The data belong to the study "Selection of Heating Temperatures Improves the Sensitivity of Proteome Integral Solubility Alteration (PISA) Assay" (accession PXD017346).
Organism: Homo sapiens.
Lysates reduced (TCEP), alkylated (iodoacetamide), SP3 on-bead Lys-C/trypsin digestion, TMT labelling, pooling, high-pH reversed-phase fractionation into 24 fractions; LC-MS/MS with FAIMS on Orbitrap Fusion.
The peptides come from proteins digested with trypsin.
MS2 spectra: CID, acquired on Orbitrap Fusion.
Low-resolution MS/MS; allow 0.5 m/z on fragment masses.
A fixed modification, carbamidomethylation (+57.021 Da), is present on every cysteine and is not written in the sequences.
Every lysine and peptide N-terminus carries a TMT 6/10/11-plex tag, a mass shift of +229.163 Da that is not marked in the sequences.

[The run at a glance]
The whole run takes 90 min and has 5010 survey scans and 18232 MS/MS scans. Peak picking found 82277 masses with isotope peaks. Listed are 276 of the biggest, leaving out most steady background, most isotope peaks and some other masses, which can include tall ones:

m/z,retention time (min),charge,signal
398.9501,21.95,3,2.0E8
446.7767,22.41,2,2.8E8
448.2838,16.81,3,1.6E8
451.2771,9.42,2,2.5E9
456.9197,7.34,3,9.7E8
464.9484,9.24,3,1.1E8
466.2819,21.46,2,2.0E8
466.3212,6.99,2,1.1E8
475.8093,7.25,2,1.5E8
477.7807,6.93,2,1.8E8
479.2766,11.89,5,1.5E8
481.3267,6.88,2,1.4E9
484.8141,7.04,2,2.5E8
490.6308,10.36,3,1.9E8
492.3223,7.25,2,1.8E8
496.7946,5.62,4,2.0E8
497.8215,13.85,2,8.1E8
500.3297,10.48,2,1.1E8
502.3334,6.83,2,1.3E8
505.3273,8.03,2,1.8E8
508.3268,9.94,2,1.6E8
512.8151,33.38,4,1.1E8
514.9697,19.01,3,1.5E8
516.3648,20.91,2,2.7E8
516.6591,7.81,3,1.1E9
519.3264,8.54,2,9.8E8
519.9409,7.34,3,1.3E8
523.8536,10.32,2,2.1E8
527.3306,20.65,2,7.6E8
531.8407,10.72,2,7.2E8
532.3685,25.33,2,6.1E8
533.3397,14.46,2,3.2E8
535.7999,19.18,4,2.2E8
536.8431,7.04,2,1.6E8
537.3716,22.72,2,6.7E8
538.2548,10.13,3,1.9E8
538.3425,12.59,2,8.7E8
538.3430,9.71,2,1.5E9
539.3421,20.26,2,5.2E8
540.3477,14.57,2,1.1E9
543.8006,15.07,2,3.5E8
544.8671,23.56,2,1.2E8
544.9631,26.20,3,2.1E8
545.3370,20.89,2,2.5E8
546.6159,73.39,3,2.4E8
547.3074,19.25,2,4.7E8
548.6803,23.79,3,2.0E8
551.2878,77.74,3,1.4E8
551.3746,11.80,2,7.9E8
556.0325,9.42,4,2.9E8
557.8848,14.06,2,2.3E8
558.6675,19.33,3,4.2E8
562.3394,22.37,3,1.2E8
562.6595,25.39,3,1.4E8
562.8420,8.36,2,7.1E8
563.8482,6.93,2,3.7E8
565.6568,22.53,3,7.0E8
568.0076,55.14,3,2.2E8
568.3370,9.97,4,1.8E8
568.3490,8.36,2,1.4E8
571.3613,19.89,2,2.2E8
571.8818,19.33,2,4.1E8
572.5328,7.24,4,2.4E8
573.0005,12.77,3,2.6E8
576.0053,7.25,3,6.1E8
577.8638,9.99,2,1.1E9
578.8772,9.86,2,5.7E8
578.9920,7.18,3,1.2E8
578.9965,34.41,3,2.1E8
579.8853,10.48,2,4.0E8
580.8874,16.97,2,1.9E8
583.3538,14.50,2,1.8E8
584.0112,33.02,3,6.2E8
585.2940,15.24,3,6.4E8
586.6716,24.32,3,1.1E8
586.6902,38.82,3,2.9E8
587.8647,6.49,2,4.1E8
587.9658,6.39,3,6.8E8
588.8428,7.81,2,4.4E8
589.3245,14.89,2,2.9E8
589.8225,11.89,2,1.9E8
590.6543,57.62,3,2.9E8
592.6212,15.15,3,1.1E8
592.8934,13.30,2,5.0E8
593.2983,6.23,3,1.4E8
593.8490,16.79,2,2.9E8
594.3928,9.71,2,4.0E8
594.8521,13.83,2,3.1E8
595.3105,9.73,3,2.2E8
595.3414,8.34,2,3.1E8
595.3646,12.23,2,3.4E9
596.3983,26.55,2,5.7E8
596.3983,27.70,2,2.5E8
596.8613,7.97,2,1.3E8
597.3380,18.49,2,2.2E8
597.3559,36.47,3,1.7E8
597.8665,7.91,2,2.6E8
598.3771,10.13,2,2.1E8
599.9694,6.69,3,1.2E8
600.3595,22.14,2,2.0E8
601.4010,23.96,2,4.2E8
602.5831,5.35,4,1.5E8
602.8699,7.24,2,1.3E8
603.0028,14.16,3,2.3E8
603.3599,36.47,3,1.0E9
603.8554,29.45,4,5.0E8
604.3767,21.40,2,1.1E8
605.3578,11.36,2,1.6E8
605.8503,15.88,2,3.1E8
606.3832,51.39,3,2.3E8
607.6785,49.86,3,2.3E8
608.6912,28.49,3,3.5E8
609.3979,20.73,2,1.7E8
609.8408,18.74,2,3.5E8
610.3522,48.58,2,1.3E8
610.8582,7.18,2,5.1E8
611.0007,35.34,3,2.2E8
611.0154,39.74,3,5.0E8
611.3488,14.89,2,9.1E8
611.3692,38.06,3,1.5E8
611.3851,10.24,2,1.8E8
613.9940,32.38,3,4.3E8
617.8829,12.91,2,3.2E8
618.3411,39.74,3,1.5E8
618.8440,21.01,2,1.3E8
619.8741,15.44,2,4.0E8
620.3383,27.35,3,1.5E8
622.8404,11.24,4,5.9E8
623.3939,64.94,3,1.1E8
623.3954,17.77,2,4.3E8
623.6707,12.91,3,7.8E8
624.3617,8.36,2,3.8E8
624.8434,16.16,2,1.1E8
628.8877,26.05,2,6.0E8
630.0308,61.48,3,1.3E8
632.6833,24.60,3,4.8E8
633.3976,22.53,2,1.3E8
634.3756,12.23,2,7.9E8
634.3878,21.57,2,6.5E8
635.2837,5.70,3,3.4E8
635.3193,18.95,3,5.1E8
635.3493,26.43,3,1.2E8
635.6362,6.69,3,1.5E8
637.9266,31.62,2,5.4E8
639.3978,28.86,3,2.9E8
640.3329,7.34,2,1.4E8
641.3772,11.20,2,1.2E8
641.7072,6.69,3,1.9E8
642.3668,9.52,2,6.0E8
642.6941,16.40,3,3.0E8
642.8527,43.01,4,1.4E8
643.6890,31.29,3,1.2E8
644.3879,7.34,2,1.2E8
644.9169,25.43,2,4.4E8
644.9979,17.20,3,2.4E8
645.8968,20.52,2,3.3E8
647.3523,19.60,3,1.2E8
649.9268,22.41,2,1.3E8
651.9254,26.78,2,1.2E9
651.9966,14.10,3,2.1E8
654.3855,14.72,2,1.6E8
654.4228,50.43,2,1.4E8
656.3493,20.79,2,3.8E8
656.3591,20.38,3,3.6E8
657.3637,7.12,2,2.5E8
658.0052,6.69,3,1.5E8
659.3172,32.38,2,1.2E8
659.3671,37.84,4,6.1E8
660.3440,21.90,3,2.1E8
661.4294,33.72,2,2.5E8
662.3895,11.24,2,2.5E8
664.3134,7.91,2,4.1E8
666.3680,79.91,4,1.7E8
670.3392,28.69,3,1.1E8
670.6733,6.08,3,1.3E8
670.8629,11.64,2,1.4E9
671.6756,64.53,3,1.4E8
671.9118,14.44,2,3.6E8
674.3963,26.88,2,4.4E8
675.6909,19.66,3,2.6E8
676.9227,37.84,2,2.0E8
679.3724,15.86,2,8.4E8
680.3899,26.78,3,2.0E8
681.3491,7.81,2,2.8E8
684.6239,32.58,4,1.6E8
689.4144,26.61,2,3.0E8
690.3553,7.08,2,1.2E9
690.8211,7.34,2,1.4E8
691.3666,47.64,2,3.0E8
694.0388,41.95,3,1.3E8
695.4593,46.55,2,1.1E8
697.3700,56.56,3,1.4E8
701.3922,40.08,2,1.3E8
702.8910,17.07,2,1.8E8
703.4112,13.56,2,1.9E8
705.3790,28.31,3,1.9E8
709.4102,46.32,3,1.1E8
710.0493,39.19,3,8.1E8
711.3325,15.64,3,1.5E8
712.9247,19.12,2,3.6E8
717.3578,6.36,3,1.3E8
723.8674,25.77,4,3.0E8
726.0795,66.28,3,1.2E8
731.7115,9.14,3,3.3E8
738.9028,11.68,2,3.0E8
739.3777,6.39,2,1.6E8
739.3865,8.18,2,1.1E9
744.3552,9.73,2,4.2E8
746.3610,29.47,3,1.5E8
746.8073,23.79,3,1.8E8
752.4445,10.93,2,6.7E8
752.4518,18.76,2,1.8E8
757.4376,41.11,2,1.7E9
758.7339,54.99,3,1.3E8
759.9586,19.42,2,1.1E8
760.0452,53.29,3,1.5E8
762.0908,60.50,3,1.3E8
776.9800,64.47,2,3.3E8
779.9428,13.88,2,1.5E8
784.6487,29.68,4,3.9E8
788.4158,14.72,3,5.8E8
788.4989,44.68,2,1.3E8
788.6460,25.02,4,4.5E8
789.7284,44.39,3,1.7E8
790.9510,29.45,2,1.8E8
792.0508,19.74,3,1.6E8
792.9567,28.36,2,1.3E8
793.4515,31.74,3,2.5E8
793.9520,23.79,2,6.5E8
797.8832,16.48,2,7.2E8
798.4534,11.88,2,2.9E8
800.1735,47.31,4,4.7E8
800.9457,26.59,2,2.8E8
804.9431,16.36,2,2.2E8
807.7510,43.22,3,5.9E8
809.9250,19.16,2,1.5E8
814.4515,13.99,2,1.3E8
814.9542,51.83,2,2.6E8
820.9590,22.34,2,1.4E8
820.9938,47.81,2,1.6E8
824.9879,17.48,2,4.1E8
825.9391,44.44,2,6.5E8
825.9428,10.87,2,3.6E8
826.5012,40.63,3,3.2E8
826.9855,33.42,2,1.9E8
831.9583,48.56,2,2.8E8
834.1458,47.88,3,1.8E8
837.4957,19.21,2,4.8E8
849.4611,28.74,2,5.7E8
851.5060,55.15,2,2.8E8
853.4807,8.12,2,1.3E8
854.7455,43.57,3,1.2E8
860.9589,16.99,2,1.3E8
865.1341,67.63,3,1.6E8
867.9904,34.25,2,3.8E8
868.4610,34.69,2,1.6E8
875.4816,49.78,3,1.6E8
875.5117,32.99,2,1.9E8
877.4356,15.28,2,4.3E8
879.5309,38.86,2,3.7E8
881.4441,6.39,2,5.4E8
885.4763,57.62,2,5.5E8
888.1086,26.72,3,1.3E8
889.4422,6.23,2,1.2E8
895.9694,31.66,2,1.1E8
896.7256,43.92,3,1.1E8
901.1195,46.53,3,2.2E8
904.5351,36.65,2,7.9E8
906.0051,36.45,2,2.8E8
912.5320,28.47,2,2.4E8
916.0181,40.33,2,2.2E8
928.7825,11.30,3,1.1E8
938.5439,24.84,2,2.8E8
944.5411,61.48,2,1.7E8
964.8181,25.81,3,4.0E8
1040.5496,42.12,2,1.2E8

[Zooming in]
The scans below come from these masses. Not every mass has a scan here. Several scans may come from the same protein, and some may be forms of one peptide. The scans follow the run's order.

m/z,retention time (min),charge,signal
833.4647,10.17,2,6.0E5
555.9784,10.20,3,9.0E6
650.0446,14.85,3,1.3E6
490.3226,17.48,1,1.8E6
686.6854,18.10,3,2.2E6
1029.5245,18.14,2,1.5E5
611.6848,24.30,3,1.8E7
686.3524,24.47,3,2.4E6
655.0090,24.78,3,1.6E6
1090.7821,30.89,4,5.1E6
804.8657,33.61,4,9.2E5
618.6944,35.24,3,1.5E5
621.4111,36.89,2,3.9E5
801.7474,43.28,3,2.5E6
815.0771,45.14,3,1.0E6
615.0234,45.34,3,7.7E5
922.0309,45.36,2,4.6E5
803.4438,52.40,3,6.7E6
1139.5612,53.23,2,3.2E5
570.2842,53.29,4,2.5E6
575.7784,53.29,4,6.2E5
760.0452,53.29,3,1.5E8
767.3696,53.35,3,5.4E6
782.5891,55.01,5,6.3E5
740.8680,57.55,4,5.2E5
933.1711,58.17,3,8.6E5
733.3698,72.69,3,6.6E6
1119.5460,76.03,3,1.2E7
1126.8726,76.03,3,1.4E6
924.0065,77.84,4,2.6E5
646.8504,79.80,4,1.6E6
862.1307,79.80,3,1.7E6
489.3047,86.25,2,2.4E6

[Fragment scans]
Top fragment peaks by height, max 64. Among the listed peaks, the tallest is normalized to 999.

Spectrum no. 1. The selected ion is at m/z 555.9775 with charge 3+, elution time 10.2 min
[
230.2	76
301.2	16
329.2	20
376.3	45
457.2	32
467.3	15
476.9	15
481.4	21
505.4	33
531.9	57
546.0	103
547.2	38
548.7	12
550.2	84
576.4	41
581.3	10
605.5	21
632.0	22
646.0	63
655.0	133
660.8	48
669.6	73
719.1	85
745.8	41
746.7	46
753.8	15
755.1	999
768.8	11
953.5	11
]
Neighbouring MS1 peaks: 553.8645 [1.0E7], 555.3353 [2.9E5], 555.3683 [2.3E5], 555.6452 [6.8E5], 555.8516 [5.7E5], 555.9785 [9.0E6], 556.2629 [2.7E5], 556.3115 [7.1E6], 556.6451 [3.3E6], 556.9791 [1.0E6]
Rank 1: VQLSGPQEAEK with a sodium ion in place of a proton (+21.982 Da) (unlocalised)
Conf.: 0.90
From: COP9 signalosome complex subunit 3 (COPS3, Q9UNS2)
Annotation: {"376.3": "y1", "576.4": "y3", "605.5": "y9²⁺", "669.6": "y10²⁺", "329.2": "b1", "457.2": "b2", "546.0": "b8²⁺", "646.0": "b10²⁺", "550.2": "precursor-H2O³⁺"}

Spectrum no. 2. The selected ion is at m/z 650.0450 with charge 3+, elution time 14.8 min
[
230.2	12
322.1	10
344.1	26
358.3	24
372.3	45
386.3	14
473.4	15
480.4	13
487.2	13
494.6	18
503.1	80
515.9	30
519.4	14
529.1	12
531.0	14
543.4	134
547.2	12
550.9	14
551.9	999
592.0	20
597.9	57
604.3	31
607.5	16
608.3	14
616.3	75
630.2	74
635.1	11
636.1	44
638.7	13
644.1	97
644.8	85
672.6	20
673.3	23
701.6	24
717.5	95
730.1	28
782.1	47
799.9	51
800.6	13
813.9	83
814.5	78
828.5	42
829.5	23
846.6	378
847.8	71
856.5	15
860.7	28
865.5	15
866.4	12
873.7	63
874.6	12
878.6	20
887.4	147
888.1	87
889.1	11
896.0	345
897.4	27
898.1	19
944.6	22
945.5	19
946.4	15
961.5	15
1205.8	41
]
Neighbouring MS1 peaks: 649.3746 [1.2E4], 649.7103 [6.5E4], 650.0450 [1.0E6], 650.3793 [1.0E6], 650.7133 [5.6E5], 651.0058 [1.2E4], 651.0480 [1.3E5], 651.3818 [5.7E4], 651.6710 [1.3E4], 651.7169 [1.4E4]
Rank 1: RKPFDEIGGPAFR
Conf.: 0.99
From: Mitogen-activated protein kinase kinase kinase 7 (MAP3K7, O43318)
Annotation: {"604.3": "y6", "717.5": "y7", "846.6": "y8", "1205.8": "y11", "782.1": "y12²⁺", "551.9": "b5²⁺", "673.3": "b7²⁺", "701.6": "b8²⁺", "730.1": "b9²⁺", "813.9": "b11²⁺", "543.4": "b11³⁺", "887.4": "b12²⁺", "828.5": "y8-H2O", "944.6": "y9-NH3", "878.6": "b12-H2O²⁺", "358.3": "a1", "644.1": "precursor-H2O³⁺", "847.8": "y8 M+1"}

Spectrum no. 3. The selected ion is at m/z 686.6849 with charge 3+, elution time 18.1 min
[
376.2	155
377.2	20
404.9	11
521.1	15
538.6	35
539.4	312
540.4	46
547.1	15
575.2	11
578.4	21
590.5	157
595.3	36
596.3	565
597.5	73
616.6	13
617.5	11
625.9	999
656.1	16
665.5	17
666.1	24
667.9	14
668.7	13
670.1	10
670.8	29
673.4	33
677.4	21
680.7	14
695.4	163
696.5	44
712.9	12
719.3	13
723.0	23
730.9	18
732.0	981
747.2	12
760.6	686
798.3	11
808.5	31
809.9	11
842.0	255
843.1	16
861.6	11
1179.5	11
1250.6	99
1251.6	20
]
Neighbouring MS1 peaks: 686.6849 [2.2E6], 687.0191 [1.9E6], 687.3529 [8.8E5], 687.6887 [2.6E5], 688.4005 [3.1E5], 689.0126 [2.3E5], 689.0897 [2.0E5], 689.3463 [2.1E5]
Rank 1: MADGTCQDAAIVGYK
Conf.: 0.99
From: Profilin-1 (PFN1, P07737)
Annotation: {"376.2": "y1", "539.4": "y2", "596.3": "y3", "695.4": "y4", "808.5": "y5", "1179.5": "b9", "590.5": "b9²⁺", "1250.6": "b10", "625.9": "b10²⁺", "732.0": "b12²⁺", "760.6": "b13²⁺", "842.0": "b14²⁺", "578.4": "y3-H2O", "673.4": "b11-H2O²⁺", "723.0": "b12-H2O²⁺", "377.2": "y1 M+1", "540.4": "y2 M+1", "696.5": "y4 M+1", "1251.6": "b10 M+1"}

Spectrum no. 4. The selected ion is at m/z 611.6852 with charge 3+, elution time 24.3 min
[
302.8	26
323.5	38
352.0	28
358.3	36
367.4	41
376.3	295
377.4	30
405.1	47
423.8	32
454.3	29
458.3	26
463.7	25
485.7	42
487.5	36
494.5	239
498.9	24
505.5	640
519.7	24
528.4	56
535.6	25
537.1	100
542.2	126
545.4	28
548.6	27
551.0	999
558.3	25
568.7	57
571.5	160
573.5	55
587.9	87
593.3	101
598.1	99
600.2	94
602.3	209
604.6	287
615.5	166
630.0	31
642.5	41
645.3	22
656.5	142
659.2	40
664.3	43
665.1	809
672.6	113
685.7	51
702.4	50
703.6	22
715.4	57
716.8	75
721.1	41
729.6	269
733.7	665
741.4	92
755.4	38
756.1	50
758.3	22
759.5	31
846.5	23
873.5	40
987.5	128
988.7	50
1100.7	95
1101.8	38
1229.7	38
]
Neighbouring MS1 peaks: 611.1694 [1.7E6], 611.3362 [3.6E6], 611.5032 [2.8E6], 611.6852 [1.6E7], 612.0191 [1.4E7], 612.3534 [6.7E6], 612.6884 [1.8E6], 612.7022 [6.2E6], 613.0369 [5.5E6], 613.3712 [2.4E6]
Rank 1: AGM(+15.99)VQRVQNEVK
Conf.: 0.70
Other contenders: none of these (confidence 0.30)
From: Serine/threonine-protein kinase PLK4 (PLK4, O00444), if the peptide is right
Annotation: {"376.3": "y1", "551.0": "y7²⁺", "665.1": "y9²⁺", "358.3": "b2", "505.5": "b3", "987.5": "b7", "494.5": "b7²⁺", "604.6": "y3 or b4", "615.5": "y8²⁺ or b9²⁺", "729.6": "b11²⁺ or y10-H2O²⁺", "377.4": "y1 M+1", "988.7": "b7 M+1"}

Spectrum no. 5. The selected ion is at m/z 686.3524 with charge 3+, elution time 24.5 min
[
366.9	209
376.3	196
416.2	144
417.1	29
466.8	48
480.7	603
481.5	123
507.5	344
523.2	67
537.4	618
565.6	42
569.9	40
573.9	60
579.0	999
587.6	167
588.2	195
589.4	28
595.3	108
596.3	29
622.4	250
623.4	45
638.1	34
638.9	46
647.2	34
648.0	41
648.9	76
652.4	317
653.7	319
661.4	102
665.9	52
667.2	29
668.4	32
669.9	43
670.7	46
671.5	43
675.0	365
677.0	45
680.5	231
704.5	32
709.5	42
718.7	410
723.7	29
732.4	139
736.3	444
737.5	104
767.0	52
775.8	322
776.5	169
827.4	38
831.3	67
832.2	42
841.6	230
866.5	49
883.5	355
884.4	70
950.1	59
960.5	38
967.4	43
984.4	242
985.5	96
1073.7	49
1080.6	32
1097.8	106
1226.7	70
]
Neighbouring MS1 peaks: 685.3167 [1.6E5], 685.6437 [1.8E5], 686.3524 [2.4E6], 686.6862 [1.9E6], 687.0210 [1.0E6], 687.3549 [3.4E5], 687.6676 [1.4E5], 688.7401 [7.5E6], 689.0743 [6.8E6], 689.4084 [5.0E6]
Rank 1: SYDHVELTFNDMK
Conf.: 0.99
From: WW domain-binding protein 2 (WBP2, Q969T9)
Annotation: {"376.3": "y1", "507.5": "y2", "622.4": "y3", "736.3": "y4", "883.5": "y5", "984.4": "y6", "1097.8": "y7", "1226.7": "y8", "595.3": "b3", "732.4": "b4", "366.9": "b4²⁺", "831.3": "b5", "416.2": "b5²⁺", "960.5": "b6", "480.7": "b6²⁺", "1073.7": "b7", "537.4": "b7²⁺", "588.2": "b8²⁺", "661.4": "b9²⁺", "718.7": "b10²⁺", "775.8": "b11²⁺", "841.6": "b12²⁺", "866.5": "y5-NH3", "579.0": "b8-H2O²⁺", "652.4": "b9-H2O²⁺", "680.5": "precursor-H2O³⁺", "596.3": "b3 M+1", "623.4": "y3 M+1", "737.5": "y4 M+1", "832.2": "b5 M+1", "884.4": "y5 M+1", "985.5": "y6 M+1"}

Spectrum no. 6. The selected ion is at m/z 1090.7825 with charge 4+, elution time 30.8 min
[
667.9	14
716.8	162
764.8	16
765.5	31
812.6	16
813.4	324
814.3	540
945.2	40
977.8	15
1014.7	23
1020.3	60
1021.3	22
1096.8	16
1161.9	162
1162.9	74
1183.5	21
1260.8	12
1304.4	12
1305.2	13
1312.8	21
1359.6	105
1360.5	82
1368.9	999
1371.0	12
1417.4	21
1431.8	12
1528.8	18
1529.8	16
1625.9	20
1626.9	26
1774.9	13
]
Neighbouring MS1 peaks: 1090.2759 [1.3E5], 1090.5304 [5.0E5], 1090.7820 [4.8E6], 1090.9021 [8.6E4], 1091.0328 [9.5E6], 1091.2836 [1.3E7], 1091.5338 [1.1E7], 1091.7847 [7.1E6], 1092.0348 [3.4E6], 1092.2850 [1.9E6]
Rank 1: AAEAAASAYYNPGNPHNVYMPTSQPPPPPYYPPEDK
Conf.: 0.90
From: WW domain-binding protein 2 (WBP2, Q969T9)
Annotation: {"814.3": "y5", "1431.8": "y10", "716.8": "y10²⁺", "1528.8": "y11", "1625.9": "y12", "813.4": "y12²⁺", "1020.3": "y16²⁺", "1312.8": "b11", "1014.7": "b18²⁺", "1161.9": "b20²⁺", "1359.6": "b24-H2O²⁺ or b24-NH3²⁺", "1529.8": "y11 M+1"}

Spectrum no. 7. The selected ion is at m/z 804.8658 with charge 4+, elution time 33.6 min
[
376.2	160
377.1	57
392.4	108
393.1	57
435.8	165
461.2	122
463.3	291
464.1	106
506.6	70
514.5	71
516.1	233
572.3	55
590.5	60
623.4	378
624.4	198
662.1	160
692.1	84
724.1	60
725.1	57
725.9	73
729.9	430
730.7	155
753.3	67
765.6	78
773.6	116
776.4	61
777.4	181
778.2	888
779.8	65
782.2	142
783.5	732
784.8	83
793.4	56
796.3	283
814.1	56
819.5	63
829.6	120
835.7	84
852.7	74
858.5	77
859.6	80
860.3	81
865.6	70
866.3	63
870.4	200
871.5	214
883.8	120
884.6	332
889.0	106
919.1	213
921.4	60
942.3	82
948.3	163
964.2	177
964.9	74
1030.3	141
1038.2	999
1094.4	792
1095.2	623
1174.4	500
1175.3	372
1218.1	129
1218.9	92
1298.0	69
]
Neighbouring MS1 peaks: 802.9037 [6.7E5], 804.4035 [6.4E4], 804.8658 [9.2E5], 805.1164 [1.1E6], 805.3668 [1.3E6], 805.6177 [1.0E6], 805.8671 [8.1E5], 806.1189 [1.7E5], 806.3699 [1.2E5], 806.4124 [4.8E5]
Rank 1: VTYNNFSWHASTECFLCSCCSK
Conf.: 0.99
From: Testin (TES, Q9UGI8)
Annotation: {"376.2": "y1", "463.3": "y2", "623.4": "y3", "783.5": "y4", "392.4": "y4²⁺", "870.4": "y5", "435.8": "y5²⁺", "1030.3": "y6", "516.1": "y6²⁺", "572.3": "y7²⁺", "884.6": "y12²⁺", "819.5": "b12²⁺", "883.8": "b13²⁺", "964.2": "b14²⁺", "1094.4": "b16²⁺", "1174.4": "b17²⁺", "377.1": "y1 M+1", "464.1": "y2 M+1", "624.4": "y3 M+1"}

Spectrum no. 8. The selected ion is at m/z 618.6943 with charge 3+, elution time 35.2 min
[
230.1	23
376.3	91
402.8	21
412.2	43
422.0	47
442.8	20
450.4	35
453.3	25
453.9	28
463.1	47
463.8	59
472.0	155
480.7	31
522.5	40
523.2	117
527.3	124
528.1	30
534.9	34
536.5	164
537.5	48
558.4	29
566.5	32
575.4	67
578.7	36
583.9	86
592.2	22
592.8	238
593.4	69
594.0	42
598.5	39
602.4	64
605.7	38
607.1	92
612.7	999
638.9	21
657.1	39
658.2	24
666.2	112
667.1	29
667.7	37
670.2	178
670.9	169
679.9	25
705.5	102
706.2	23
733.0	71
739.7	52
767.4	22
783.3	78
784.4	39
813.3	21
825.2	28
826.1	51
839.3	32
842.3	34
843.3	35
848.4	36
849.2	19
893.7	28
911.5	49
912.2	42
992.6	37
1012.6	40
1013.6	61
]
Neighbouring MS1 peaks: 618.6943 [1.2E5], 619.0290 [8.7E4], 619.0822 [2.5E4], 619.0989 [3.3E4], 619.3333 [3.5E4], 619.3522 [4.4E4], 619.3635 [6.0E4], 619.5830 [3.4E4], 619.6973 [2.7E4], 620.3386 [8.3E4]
Rank 1: ASVAFHTQLFFK
Conf.: 0.99
From: Exosome complex exonuclease RRP44 (DIS3, Q9Y2L1)
Annotation: {"376.3": "y1", "523.2": "y2", "670.2": "y3", "783.3": "y4", "911.5": "y5", "1012.6": "y6", "575.4": "y7²⁺", "558.4": "b4", "705.5": "b5", "842.3": "b6", "472.0": "b7²⁺", "536.5": "b8²⁺", "592.8": "b9²⁺", "666.2": "b10²⁺", "527.3": "b8-H2O²⁺", "583.9": "b9-H2O²⁺", "612.7": "precursor-H2O³⁺", "784.4": "y4 M+1"}

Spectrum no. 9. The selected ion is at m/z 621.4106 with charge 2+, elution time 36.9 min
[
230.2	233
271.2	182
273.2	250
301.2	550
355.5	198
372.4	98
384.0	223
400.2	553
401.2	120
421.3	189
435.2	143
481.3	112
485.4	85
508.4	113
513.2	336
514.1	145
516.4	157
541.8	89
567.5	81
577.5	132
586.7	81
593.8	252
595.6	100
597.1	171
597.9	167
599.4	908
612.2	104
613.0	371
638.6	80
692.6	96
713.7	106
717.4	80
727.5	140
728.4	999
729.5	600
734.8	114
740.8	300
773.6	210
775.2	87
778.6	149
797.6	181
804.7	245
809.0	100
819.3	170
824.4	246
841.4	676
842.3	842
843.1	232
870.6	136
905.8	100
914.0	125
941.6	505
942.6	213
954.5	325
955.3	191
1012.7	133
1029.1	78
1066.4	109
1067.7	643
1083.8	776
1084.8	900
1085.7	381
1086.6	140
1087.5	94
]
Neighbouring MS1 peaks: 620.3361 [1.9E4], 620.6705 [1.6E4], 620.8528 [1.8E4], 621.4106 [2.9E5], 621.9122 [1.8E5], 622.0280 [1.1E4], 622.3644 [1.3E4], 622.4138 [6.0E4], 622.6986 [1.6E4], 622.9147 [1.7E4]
Rank 1: AVITNILLR
Conf.: 0.99
From: Actin filament-associated protein 1 (AFAP1, Q8N556)
Annotation: {"842.3": "y7", "941.6": "y8", "301.2": "b1", "400.2": "b2", "513.2": "b3", "728.4": "b5", "841.4": "b6", "954.5": "b7", "1067.7": "b8", "273.2": "a1", "372.4": "a2", "485.4": "a3", "824.4": "b6-NH3 or y7-H2O", "612.2": "precursor-H2O²⁺", "514.1": "b3 M+1", "942.6": "y8 M+1"}

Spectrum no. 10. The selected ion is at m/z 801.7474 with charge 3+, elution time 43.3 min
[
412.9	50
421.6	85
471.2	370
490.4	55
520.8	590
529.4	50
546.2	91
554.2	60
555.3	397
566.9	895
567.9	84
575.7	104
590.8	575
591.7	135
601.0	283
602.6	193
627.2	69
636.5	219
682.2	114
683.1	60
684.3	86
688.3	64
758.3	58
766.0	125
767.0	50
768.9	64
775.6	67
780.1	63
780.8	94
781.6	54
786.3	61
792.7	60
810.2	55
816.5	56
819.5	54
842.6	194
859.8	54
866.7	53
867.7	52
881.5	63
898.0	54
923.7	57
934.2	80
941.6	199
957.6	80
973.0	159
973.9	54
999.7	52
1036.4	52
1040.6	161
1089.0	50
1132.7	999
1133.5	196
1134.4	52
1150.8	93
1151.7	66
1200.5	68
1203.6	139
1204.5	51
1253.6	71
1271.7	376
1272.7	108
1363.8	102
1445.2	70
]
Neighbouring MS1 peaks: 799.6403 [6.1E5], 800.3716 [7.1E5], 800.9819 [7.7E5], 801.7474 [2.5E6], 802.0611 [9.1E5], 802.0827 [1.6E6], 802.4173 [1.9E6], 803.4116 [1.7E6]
Rank 1: VPADTEVVCAPPTAYID(-18.01)FAR
Conf.: 0.35
Other contenders: none of these (confidence 0.65)
From: Triosephosphate isomerase (TPI1, P60174), if the peptide is right
Annotation: {"490.4": "y4", "1132.7": "y10", "566.9": "y10²⁺", "1203.6": "y11", "602.6": "y11²⁺", "1363.8": "y12", "682.2": "y12²⁺", "842.6": "b6", "941.6": "b7", "471.2": "b7²⁺", "1040.6": "b8", "520.8": "b8²⁺", "1200.5": "b9", "601.0": "b9²⁺", "1271.7": "b10", "636.5": "b10²⁺", "957.6": "b16²⁺", "1253.6": "b10-H2O", "1133.5": "y10 M+1", "1204.5": "y11 M+1", "1272.7": "b10 M+1"}

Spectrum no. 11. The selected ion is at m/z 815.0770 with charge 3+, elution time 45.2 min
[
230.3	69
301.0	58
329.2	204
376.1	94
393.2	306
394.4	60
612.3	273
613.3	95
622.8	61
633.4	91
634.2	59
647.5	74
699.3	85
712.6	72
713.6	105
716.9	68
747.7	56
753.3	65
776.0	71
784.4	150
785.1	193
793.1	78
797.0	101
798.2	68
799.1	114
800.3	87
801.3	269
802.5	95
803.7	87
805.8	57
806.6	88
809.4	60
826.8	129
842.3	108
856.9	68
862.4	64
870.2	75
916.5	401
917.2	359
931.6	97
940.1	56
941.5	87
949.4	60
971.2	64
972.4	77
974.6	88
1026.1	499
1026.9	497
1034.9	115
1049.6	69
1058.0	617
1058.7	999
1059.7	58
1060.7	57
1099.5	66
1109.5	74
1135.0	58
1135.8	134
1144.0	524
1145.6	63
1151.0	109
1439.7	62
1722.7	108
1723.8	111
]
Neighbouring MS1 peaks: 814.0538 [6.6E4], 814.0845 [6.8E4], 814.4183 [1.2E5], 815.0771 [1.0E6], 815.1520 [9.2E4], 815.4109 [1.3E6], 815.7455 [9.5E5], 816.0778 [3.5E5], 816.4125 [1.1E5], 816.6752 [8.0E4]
Rank 1: VPADTEVVCAPPTAYIDFAR with a sodium ion in place of a proton (+21.982 Da) (unlocalised)
Conf.: 0.40
Other contenders: none of these (confidence 0.60)
From: Triosephosphate isomerase (TPI1, P60174), if the peptide is right
Annotation: {"393.2": "y3", "801.3": "y14²⁺", "916.5": "y16²⁺", "1058.0": "y19²⁺", "329.2": "b1", "612.3": "b4", "842.3": "b6", "941.5": "b7", "784.4": "b13²⁺", "1026.1": "b17²⁺", "1099.5": "b18²⁺", "1135.0": "b19²⁺", "376.1": "y3-NH3", "856.9": "y15-H2O²⁺", "809.4": "precursor-H2O³⁺", "613.3": "b4 M+1"}

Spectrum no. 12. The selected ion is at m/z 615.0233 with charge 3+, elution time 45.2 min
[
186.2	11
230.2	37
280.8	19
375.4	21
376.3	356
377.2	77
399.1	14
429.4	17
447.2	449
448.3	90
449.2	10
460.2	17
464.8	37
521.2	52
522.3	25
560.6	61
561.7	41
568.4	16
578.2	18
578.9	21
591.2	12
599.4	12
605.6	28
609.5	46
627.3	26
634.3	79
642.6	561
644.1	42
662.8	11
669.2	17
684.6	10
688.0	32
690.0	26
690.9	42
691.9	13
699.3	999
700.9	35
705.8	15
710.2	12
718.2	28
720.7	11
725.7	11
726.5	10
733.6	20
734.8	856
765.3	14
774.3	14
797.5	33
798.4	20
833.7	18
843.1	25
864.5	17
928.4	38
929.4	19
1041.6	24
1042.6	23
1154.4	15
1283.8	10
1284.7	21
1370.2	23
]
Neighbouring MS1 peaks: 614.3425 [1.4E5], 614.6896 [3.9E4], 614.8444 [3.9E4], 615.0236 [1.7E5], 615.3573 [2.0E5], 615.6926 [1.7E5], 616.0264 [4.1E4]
Rank 1: LYQYMLNAGLAK
Conf.: 0.99
From: General transcription factor 3C polypeptide 1 (GTF3C1, Q12789)
Annotation: {"376.3": "y1", "447.2": "y2", "634.3": "b3", "797.5": "b4", "928.4": "b5", "1041.6": "b6", "521.2": "b6²⁺", "642.6": "b9²⁺", "699.3": "b10²⁺", "734.8": "b11²⁺", "690.0": "b10-H2O²⁺", "377.2": "y1 M+1", "448.3": "y2 M+1", "798.4": "b4 M+1", "929.4": "b5 M+1"}

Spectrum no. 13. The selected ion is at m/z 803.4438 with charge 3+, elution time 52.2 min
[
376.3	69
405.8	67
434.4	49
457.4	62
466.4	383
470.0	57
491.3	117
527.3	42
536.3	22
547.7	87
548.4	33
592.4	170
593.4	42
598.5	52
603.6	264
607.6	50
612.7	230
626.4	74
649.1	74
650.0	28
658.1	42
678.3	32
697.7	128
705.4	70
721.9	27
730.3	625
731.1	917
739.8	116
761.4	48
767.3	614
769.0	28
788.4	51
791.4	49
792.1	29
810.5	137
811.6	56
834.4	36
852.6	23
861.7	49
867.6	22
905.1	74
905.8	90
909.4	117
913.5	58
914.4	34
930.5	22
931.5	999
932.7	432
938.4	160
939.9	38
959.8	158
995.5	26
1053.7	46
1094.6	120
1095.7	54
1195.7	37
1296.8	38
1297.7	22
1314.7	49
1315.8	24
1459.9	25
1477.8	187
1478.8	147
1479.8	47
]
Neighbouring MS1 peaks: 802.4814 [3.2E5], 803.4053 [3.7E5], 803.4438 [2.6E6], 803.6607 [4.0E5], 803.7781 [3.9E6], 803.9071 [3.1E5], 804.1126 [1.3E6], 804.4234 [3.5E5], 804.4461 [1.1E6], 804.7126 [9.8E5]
Rank 1: LLAVAIGADCTYPELTDK
Conf.: 0.99
From: Exosome complex exonuclease RRP44 (DIS3, Q9Y2L1)
Annotation: {"376.3": "y1", "491.3": "y2", "592.4": "y3", "705.4": "y4", "834.4": "y5", "931.5": "y6", "466.4": "y6²⁺", "1094.6": "y7", "547.7": "y7²⁺", "678.3": "y9²⁺", "626.4": "b4", "810.5": "b6", "867.6": "b7", "1053.7": "b9", "1314.7": "b11", "658.1": "b11²⁺", "1477.8": "b12", "739.8": "b12²⁺", "852.6": "b14²⁺", "909.4": "b15²⁺", "959.8": "b16²⁺", "913.5": "y6-H2O", "1459.9": "b12-H2O", "730.3": "b12-H2O²⁺", "593.4": "y3 M+1", "811.6": "b6 M+1", "914.4": "y6-H2O M+1", "932.7": "y6 M+1", "1095.7": "y7 M+1", "1315.8": "b11 M+1", "1478.8": "b12 M+1"}

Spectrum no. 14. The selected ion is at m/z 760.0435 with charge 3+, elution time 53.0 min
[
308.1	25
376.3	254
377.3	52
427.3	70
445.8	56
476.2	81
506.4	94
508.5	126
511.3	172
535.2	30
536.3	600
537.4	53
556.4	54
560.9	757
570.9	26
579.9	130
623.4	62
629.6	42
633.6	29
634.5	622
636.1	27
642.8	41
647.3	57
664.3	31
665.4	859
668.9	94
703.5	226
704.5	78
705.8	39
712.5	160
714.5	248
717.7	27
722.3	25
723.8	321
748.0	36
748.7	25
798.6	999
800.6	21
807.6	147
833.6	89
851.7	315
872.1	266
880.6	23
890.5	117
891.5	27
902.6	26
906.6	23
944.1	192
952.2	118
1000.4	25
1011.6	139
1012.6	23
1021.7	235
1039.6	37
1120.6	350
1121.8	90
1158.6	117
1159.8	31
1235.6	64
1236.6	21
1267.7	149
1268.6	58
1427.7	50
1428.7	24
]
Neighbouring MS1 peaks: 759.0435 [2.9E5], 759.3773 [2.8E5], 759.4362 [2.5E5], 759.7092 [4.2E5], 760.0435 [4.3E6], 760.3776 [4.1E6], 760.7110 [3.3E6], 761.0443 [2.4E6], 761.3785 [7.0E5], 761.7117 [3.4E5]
Rank 1: FMPVEGMVFCSVECK
Conf.: 0.99
From: Testin (TES, Q9UGI8)
Annotation: {"376.3": "y1", "536.3": "y2", "665.4": "y3", "851.7": "y5", "1011.6": "y6", "506.4": "y6²⁺", "1158.6": "y7", "579.9": "y7²⁺", "629.6": "y8²⁺", "723.8": "y10²⁺", "508.5": "b2", "833.6": "b5", "890.5": "b6", "511.3": "b7²⁺", "1120.6": "b8", "560.9": "b8²⁺", "1267.7": "b9", "634.5": "b9²⁺", "1427.7": "b10", "807.6": "b12²⁺", "872.1": "b13²⁺", "952.2": "b14²⁺", "647.3": "y3-H2O", "570.9": "y7-H2O²⁺", "798.6": "b12-H2O²⁺", "714.5": "b10²⁺ or y10-H2O²⁺", "537.4": "y2 M+1", "891.5": "b6 M+1", "1012.6": "y6 M+1", "1121.8": "b8 M+1", "1268.6": "b9 M+1"}

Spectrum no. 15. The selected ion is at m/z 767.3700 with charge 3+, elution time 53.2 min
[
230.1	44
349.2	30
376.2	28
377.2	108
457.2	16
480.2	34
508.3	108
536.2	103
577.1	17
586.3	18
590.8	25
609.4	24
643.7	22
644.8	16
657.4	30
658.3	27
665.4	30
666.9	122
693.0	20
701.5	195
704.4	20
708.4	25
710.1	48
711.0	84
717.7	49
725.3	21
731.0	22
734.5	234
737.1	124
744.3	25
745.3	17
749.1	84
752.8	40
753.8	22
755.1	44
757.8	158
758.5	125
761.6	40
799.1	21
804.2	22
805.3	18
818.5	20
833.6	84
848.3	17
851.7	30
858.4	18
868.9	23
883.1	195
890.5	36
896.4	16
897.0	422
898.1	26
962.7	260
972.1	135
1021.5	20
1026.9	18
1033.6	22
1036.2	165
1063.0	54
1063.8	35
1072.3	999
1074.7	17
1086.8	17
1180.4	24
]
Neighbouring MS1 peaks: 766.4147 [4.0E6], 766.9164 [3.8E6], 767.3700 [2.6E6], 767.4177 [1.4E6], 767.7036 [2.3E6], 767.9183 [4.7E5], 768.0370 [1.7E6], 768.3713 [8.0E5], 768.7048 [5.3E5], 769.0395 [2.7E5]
Relative to scan 14, the neutral mass is about 21.98 Da heavier. Recurring here: that scan's b2, b5, b6, y1 and y2. Moved by the same mass, divided by the ion's charge: that scan's b13²⁺ to 883.1, y6 to 1033.6, y7 to 1180.4, y7²⁺ to 590.8, y10²⁺ to 734.5.
Rank 1: FMPVEGMVFCSVECK with a sodium ion in place of a proton (+21.982 Da) (unlocalised)
Conf.: 0.90
From: Testin (TES, Q9UGI8)
Annotation: {"376.2": "y1", "536.2": "y2", "1033.6": "y6", "1180.4": "y7", "590.8": "y7²⁺", "734.5": "y10²⁺", "897.0": "y13²⁺", "962.7": "y14²⁺", "377.2": "b1", "508.3": "b2", "704.4": "b4", "833.6": "b5", "890.5": "b6", "1021.5": "b7", "757.8": "b11²⁺", "883.1": "b13²⁺", "749.1": "b11-H2O²⁺", "349.2": "a1", "480.2": "a2", "761.6": "precursor-H2O³⁺"}

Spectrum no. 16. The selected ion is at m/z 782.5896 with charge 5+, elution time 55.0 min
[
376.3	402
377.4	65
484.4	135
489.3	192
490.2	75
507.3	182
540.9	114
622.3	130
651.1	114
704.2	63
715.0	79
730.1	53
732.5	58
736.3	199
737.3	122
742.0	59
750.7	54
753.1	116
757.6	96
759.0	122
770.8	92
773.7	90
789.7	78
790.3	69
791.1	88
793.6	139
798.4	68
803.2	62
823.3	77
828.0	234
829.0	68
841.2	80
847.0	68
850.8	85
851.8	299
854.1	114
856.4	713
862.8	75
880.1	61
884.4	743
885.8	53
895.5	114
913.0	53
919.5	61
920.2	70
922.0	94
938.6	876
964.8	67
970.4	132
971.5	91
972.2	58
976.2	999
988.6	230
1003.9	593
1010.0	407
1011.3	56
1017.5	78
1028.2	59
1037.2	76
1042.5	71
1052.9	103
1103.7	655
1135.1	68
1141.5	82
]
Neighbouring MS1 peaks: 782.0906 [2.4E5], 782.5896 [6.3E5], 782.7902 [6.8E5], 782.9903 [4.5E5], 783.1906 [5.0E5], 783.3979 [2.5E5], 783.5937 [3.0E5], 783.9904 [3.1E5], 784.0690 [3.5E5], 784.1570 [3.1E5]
Compared with scan 5, this peptide measures about 1851.88 Da heavier. Recurring here: that scan's y1, y2, y3 and y4.
Rank 1: NHSEGGGVIVNNTESILMSYDHVELTFNDMK
Conf.: 0.99
From: WW domain-binding protein 2 (WBP2, Q969T9)
Annotation: {"376.3": "y1", "507.3": "y2", "622.3": "y3", "736.3": "y4", "484.4": "b8²⁺", "540.9": "b9²⁺", "919.5": "b16²⁺", "976.2": "b17²⁺", "895.5": "b23³⁺", "1010.0": "b26³⁺", "489.3": "y2-H2O", "854.1": "b15-H2O²⁺", "377.4": "y1 M+1", "490.2": "y2-H2O M+1", "737.3": "y4 M+1"}

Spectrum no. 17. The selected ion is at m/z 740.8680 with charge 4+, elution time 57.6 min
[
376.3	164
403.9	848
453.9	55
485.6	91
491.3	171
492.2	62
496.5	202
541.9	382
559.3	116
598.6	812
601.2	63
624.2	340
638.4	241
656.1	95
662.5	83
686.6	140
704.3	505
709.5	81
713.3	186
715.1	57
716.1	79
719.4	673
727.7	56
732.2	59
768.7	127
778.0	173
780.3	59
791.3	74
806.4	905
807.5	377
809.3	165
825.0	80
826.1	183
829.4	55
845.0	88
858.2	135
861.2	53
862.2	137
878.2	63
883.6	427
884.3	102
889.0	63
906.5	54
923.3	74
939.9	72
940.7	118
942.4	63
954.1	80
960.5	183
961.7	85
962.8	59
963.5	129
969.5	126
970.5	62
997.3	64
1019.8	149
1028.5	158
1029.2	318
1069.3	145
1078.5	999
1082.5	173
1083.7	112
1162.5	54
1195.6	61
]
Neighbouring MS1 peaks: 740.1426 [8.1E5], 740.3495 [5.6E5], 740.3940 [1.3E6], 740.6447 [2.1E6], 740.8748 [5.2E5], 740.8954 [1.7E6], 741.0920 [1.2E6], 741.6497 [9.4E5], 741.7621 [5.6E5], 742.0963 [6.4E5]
Rank 1: ETVSYCLIDDECPLMVPAFDK
Conf.: 0.99
From: Microtubule-associated tumor suppressor 1 (MTUS1, Q9ULD2)
Annotation: {"376.3": "y1", "491.3": "y2", "638.4": "y3", "709.5": "y4", "806.4": "y5", "403.9": "y5²⁺", "624.2": "y9²⁺", "826.1": "y12²⁺", "883.6": "y13²⁺", "939.9": "y14²⁺", "559.3": "b3", "809.3": "b5", "969.5": "b6", "1082.5": "b7", "541.9": "b7²⁺", "1195.6": "b8", "713.3": "b10²⁺", "778.0": "b11²⁺", "858.2": "b12²⁺", "906.5": "b13²⁺", "1028.5": "b15²⁺", "791.3": "b5-H2O", "954.1": "b14-H2O²⁺", "704.3": "y10²⁺ or b10-H2O²⁺", "492.2": "y2 M+1", "807.5": "y5 M+1", "970.5": "b6 M+1"}

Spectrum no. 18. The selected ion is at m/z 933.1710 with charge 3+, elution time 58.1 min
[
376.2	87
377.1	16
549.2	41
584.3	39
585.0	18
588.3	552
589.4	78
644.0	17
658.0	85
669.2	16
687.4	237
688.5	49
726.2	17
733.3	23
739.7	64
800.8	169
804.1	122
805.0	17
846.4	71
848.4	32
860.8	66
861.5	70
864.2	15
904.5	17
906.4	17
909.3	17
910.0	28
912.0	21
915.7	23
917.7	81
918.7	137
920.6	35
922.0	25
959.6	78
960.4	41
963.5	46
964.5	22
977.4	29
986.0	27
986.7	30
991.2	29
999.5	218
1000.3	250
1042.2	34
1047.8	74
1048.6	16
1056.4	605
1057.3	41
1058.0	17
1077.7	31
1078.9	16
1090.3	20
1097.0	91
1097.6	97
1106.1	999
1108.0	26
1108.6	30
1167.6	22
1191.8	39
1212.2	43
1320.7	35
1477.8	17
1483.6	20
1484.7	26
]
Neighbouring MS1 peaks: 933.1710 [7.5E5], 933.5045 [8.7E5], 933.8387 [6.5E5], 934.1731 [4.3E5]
Rank 1: NEFLLLHAFYENNYIVPDK
Conf.: 0.99
From: DNA polymerase alpha catalytic subunit (POLA1, P09884)
Annotation: {"376.2": "y1", "588.3": "y3", "687.4": "y4", "800.8": "y5", "963.5": "y6", "1077.7": "y7", "1191.8": "y8", "1320.7": "y9", "733.3": "b4", "846.4": "b5", "959.6": "b6", "1167.6": "b8", "584.3": "b8²⁺", "658.0": "b9²⁺", "1477.8": "b10", "739.7": "b10²⁺", "804.1": "b11²⁺", "917.7": "b13²⁺", "999.5": "b14²⁺", "1056.4": "b15²⁺", "1106.1": "b16²⁺", "1097.0": "b16-H2O²⁺ or b16-NH3²⁺", "377.1": "y1 M+1", "589.4": "y3 M+1", "688.5": "y4 M+1", "960.4": "b6 M+1", "964.5": "y6 M+1"}

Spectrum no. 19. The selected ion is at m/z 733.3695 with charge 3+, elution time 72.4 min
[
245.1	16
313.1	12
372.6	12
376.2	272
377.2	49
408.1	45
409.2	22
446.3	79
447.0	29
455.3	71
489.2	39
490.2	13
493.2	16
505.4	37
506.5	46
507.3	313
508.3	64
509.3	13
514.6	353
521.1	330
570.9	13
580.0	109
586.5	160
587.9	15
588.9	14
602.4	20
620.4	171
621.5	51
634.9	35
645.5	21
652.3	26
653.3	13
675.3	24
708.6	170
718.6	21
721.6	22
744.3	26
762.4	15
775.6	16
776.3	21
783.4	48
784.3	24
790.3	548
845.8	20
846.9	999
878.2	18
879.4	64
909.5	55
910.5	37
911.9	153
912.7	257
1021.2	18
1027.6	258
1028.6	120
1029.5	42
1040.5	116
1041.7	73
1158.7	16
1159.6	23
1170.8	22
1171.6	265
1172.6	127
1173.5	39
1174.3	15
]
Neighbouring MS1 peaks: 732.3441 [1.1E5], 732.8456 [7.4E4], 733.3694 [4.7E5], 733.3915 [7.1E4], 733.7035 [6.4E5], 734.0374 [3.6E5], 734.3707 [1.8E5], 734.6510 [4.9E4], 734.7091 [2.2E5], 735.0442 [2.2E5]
Rank 1: DAMQSFMMPFYLMK
Conf.: 0.99
From: WW domain-binding protein 2 (WBP2, Q969T9)
Annotation: {"376.2": "y1", "507.3": "y2", "620.4": "y3", "783.4": "y4", "1027.6": "y6", "514.6": "y6²⁺", "1158.7": "y7", "580.0": "y7²⁺", "645.5": "y8²⁺", "675.3": "b4", "762.4": "b5", "909.5": "b6", "1040.5": "b7", "521.1": "b7²⁺", "1171.6": "b8", "586.5": "b8²⁺", "634.9": "b9²⁺", "708.6": "b10²⁺", "790.3": "b11²⁺", "846.9": "b12²⁺", "911.9": "b13²⁺", "744.3": "b5-H2O", "377.2": "y1 M+1", "508.3": "y2 M+1", "621.5": "y3 M+1", "784.3": "y4 M+1", "910.5": "b6 M+1", "1028.6": "y6 M+1", "1172.6": "b8 M+1"}

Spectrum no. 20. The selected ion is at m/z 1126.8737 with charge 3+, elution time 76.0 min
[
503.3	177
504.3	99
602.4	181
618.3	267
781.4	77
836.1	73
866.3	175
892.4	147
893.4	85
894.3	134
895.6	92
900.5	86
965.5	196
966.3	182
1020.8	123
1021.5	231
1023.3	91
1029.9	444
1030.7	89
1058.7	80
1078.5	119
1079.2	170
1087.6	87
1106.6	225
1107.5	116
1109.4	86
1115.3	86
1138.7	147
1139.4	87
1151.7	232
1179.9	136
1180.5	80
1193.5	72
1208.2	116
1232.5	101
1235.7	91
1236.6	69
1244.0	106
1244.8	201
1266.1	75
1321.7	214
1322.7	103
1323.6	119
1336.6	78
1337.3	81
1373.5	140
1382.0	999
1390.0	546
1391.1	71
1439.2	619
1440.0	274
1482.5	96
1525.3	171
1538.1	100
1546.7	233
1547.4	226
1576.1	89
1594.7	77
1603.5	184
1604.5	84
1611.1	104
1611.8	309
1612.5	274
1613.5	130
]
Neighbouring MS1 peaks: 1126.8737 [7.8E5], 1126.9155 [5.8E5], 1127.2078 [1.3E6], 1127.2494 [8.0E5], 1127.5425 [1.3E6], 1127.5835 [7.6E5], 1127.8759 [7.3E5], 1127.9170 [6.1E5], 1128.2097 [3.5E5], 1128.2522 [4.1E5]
Rank 1: TGDDYIAIGADEEELGSQIEEAIYQEIR plus a sodium ion in place of a proton (+21.982 Da), site not determined
Conf.: 0.40
Other contenders: none of these (confidence 0.60)
From: Transcription elongation factor A protein 1 (TCEA1, P23193), if the peptide is right
Annotation: {"892.4": "y7", "1021.5": "y8", "900.5": "y15²⁺", "1029.9": "y17²⁺", "1439.2": "y25²⁺", "503.3": "b3", "618.3": "b4", "781.4": "b5", "965.5": "b7", "1321.7": "b11", "1058.7": "b18²⁺", "1115.3": "b19²⁺", "1179.9": "b20²⁺", "1244.0": "b21²⁺", "1336.6": "b23²⁺", "893.4": "y7 M+1", "1322.7": "b11 M+1"}

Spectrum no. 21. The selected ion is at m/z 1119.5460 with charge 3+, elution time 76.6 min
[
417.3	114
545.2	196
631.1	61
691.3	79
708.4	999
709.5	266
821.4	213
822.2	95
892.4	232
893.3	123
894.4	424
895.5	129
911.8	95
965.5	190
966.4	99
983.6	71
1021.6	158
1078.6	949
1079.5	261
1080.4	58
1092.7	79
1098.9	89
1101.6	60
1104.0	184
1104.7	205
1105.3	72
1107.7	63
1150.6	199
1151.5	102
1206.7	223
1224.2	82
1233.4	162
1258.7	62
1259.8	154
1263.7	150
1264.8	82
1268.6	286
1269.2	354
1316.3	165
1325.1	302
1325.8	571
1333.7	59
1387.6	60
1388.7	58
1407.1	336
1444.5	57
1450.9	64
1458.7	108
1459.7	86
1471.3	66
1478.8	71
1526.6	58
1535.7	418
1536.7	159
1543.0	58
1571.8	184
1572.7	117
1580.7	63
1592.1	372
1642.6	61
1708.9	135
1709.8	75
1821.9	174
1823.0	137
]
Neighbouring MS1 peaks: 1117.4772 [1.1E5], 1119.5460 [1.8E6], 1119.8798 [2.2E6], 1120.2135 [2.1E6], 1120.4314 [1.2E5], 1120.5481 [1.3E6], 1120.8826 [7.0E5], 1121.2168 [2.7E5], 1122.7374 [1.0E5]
Rank 1: TGDDYIAIGADEEELGSQIEEAIYQEIR
Conf.: 0.99
From: Transcription elongation factor A protein 1 (TCEA1, P23193)
Annotation: {"417.3": "y3", "545.2": "y4", "708.4": "y5", "821.4": "y6", "892.4": "y7", "1021.6": "y8", "1150.6": "y9", "1263.7": "y10", "1478.8": "y12", "1535.7": "y13", "894.4": "b6", "965.5": "b7", "1078.6": "b8", "1206.7": "b10", "1450.9": "b12", "1708.9": "b14", "1821.9": "b15", "911.8": "b15²⁺", "983.6": "b17²⁺", "1104.0": "b19²⁺", "1233.4": "b21²⁺", "1268.6": "b22²⁺", "1325.1": "b23²⁺", "1407.1": "b24²⁺", "1592.1": "b27²⁺", "691.3": "y5-NH3", "1224.2": "b21-H2O²⁺", "1259.8": "b22-H2O²⁺", "1316.3": "b23-H2O²⁺", "1107.7": "a9", "709.5": "y5 M+1", "893.3": "y7 M+1", "895.5": "b6 M+1", "966.4": "b7 M+1", "1079.5": "b8 M+1", "1151.5": "y9 M+1", "1264.8": "y10 M+1", "1536.7": "y13 M+1", "1709.8": "b14 M+1", "1823.0": "b15 M+1"}

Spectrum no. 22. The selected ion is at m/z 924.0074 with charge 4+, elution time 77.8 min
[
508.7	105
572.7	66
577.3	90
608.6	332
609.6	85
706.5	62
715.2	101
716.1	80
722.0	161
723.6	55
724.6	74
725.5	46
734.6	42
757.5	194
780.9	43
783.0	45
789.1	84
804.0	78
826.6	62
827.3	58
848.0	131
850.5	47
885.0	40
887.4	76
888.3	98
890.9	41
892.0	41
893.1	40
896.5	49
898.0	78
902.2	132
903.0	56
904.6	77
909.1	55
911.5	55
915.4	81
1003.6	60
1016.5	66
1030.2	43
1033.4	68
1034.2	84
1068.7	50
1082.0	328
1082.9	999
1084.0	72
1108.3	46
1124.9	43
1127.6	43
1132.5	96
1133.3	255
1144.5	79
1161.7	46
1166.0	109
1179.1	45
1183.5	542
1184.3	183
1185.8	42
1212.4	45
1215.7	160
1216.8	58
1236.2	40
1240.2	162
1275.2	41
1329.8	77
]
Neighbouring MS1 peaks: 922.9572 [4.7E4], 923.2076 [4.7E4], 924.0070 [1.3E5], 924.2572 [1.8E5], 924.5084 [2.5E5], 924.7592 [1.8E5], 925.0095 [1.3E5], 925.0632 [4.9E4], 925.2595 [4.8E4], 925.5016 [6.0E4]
Rank 1: ALYFYEQAITTPAMAVSHIMLESYKK
Conf.: 0.90
From: COP9 signalosome complex subunit 3 (COPS3, Q9UNS2)
Annotation: {"896.5": "y3", "1082.0": "y15²⁺", "722.0": "y15³⁺", "1132.5": "y16²⁺", "1183.5": "y17²⁺", "789.1": "y17³⁺", "1240.2": "y18²⁺", "1275.2": "y19²⁺", "577.3": "b3", "724.6": "b4", "887.4": "b5", "1016.5": "b6", "1144.5": "b7", "1215.7": "b8", "608.6": "b8²⁺", "915.4": "b14²⁺", "1127.6": "b7-NH3", "1216.8": "b8 M+1"}

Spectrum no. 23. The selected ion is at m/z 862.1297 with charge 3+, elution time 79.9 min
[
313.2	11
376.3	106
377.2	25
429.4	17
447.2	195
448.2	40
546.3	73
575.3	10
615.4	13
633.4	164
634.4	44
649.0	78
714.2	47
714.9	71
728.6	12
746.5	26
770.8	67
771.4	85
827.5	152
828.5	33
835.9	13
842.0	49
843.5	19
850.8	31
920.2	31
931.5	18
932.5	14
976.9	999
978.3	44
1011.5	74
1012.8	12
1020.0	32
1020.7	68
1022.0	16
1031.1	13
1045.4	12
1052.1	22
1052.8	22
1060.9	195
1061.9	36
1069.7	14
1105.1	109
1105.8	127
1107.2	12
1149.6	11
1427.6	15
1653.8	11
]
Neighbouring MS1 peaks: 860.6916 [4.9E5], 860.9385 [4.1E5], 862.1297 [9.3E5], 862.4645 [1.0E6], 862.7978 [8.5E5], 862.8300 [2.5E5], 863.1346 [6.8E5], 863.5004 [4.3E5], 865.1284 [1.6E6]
Rank 1: ETNSMVEEFMLLANISVAK
Conf.: 0.99
From: Exosome complex exonuclease RRP44 (DIS3, Q9Y2L1)
Annotation: {"376.3": "y1", "447.2": "y2", "633.4": "y4", "746.5": "y5", "1149.6": "b8", "649.0": "b9²⁺", "1427.6": "b10", "714.2": "b10²⁺", "770.8": "b11²⁺", "1653.8": "b12", "827.5": "b12²⁺", "920.2": "b14²⁺", "976.9": "b15²⁺", "1020.0": "b16²⁺", "1060.9": "b17-H2O²⁺", "377.2": "y1 M+1", "448.2": "y2 M+1", "634.4": "y4 M+1"}

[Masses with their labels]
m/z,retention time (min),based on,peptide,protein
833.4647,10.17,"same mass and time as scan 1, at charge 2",VQLSGPQEAEK with a sodium ion in place of a proton (+21.982 Da); the site is not settled,COPS3
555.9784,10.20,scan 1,VQLSGPQEAEK + a sodium ion in place of a proton (+21.982 Da) (site open),COPS3
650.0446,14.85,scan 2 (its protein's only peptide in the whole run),RKPFDEIGGPAFR,MAP3K7 (rests on one peptide)
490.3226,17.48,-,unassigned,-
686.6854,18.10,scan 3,MADGTCQDAAIVGYK,PFN1
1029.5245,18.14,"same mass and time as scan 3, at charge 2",MADGTCQDAAIVGYK,PFN1
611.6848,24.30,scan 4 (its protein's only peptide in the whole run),AGM(+15.99)VQRVQNEVK (uncertain),"PLK4, if the peptide is right (rests on one peptide)"
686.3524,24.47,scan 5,SYDHVELTFNDMK,WBP2
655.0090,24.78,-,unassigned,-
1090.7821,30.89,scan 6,AAEAAASAYYNPGNPHNVYMPTSQPPPPPYYPPEDK,WBP2
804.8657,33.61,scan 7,VTYNNFSWHASTECFLCSCCSK,TES
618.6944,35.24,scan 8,ASVAFHTQLFFK,DIS3
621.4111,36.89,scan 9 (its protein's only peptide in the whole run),AVITNILLR,AFAP1 (rests on one peptide)
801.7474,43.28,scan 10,VPADTEVVCAPPTAYID(-18.01)FAR (only a guess),"TPI1, if the peptide is right"
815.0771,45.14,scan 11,VPADTEVVCAPPTAYIDFAR with a sodium ion in place of a proton (+21.982 Da) (unlocalised) (only a guess),"TPI1, if the peptide is right"
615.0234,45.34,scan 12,LYQYMLNAGLAK,GTF3C1
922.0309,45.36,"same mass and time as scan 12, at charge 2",LYQYMLNAGLAK,GTF3C1
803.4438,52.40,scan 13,LLAVAIGADCTYPELTDK,DIS3
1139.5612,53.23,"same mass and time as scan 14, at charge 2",FMPVEGMVFCSVECK,TES
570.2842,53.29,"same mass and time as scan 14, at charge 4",FMPVEGMVFCSVECK,TES
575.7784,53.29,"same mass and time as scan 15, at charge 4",FMPVEGMVFCSVECK + a sodium ion in place of a proton (+21.982 Da) (site open),TES
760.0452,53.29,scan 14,FMPVEGMVFCSVECK,TES
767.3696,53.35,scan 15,FMPVEGMVFCSVECK with a sodium ion in place of a proton (+21.982 Da) (unlocalised),TES
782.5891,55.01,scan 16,NHSEGGGVIVNNTESILMSYDHVELTFNDMK,WBP2
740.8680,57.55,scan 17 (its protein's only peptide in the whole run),ETVSYCLIDDECPLMVPAFDK,MTUS1 (rests on one peptide)
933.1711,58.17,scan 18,NEFLLLHAFYENNYIVPDK,POLA1
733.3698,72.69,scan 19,DAMQSFMMPFYLMK,WBP2
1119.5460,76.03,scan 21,TGDDYIAIGADEEELGSQIEEAIYQEIR,TCEA1
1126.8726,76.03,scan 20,"TGDDYIAIGADEEELGSQIEEAIYQEIR plus a sodium ion in place of a proton (+21.982 Da), site not determined (only a guess)","TCEA1, if the peptide is right"
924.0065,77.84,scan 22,ALYFYEQAITTPAMAVSHIMLESYKK,COPS3
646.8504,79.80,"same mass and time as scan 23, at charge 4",ETNSMVEEFMLLANISVAK,DIS3
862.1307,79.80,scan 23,ETNSMVEEFMLLANISVAK,DIS3
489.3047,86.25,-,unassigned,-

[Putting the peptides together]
- Scans 1 and 22: 2 peptides of COP9 signalosome complex subunit 3 (COPS3, Q9UNS2). These scans cover residues 201-226 and 326-336 of its 423 residues.
- Scans 5, 6, 16 and 19: 4 peptides of WW domain-binding protein 2 (WBP2, Q969T9). These scans cover residues 6-36, 65-78 and 223-258 of its 261 residues.
- Scans 7, 14 and 15: 2 peptides of Testin (TES, Q9UGI8). These scans cover residues 375-396 and 403-417 of its 421 residues.
- Scans 8, 13 and 23: 3 peptides of Exosome complex exonuclease RRP44 (DIS3, Q9Y2L1). These scans cover residues 658-676, 790-807 and 830-841 of its 958 residues.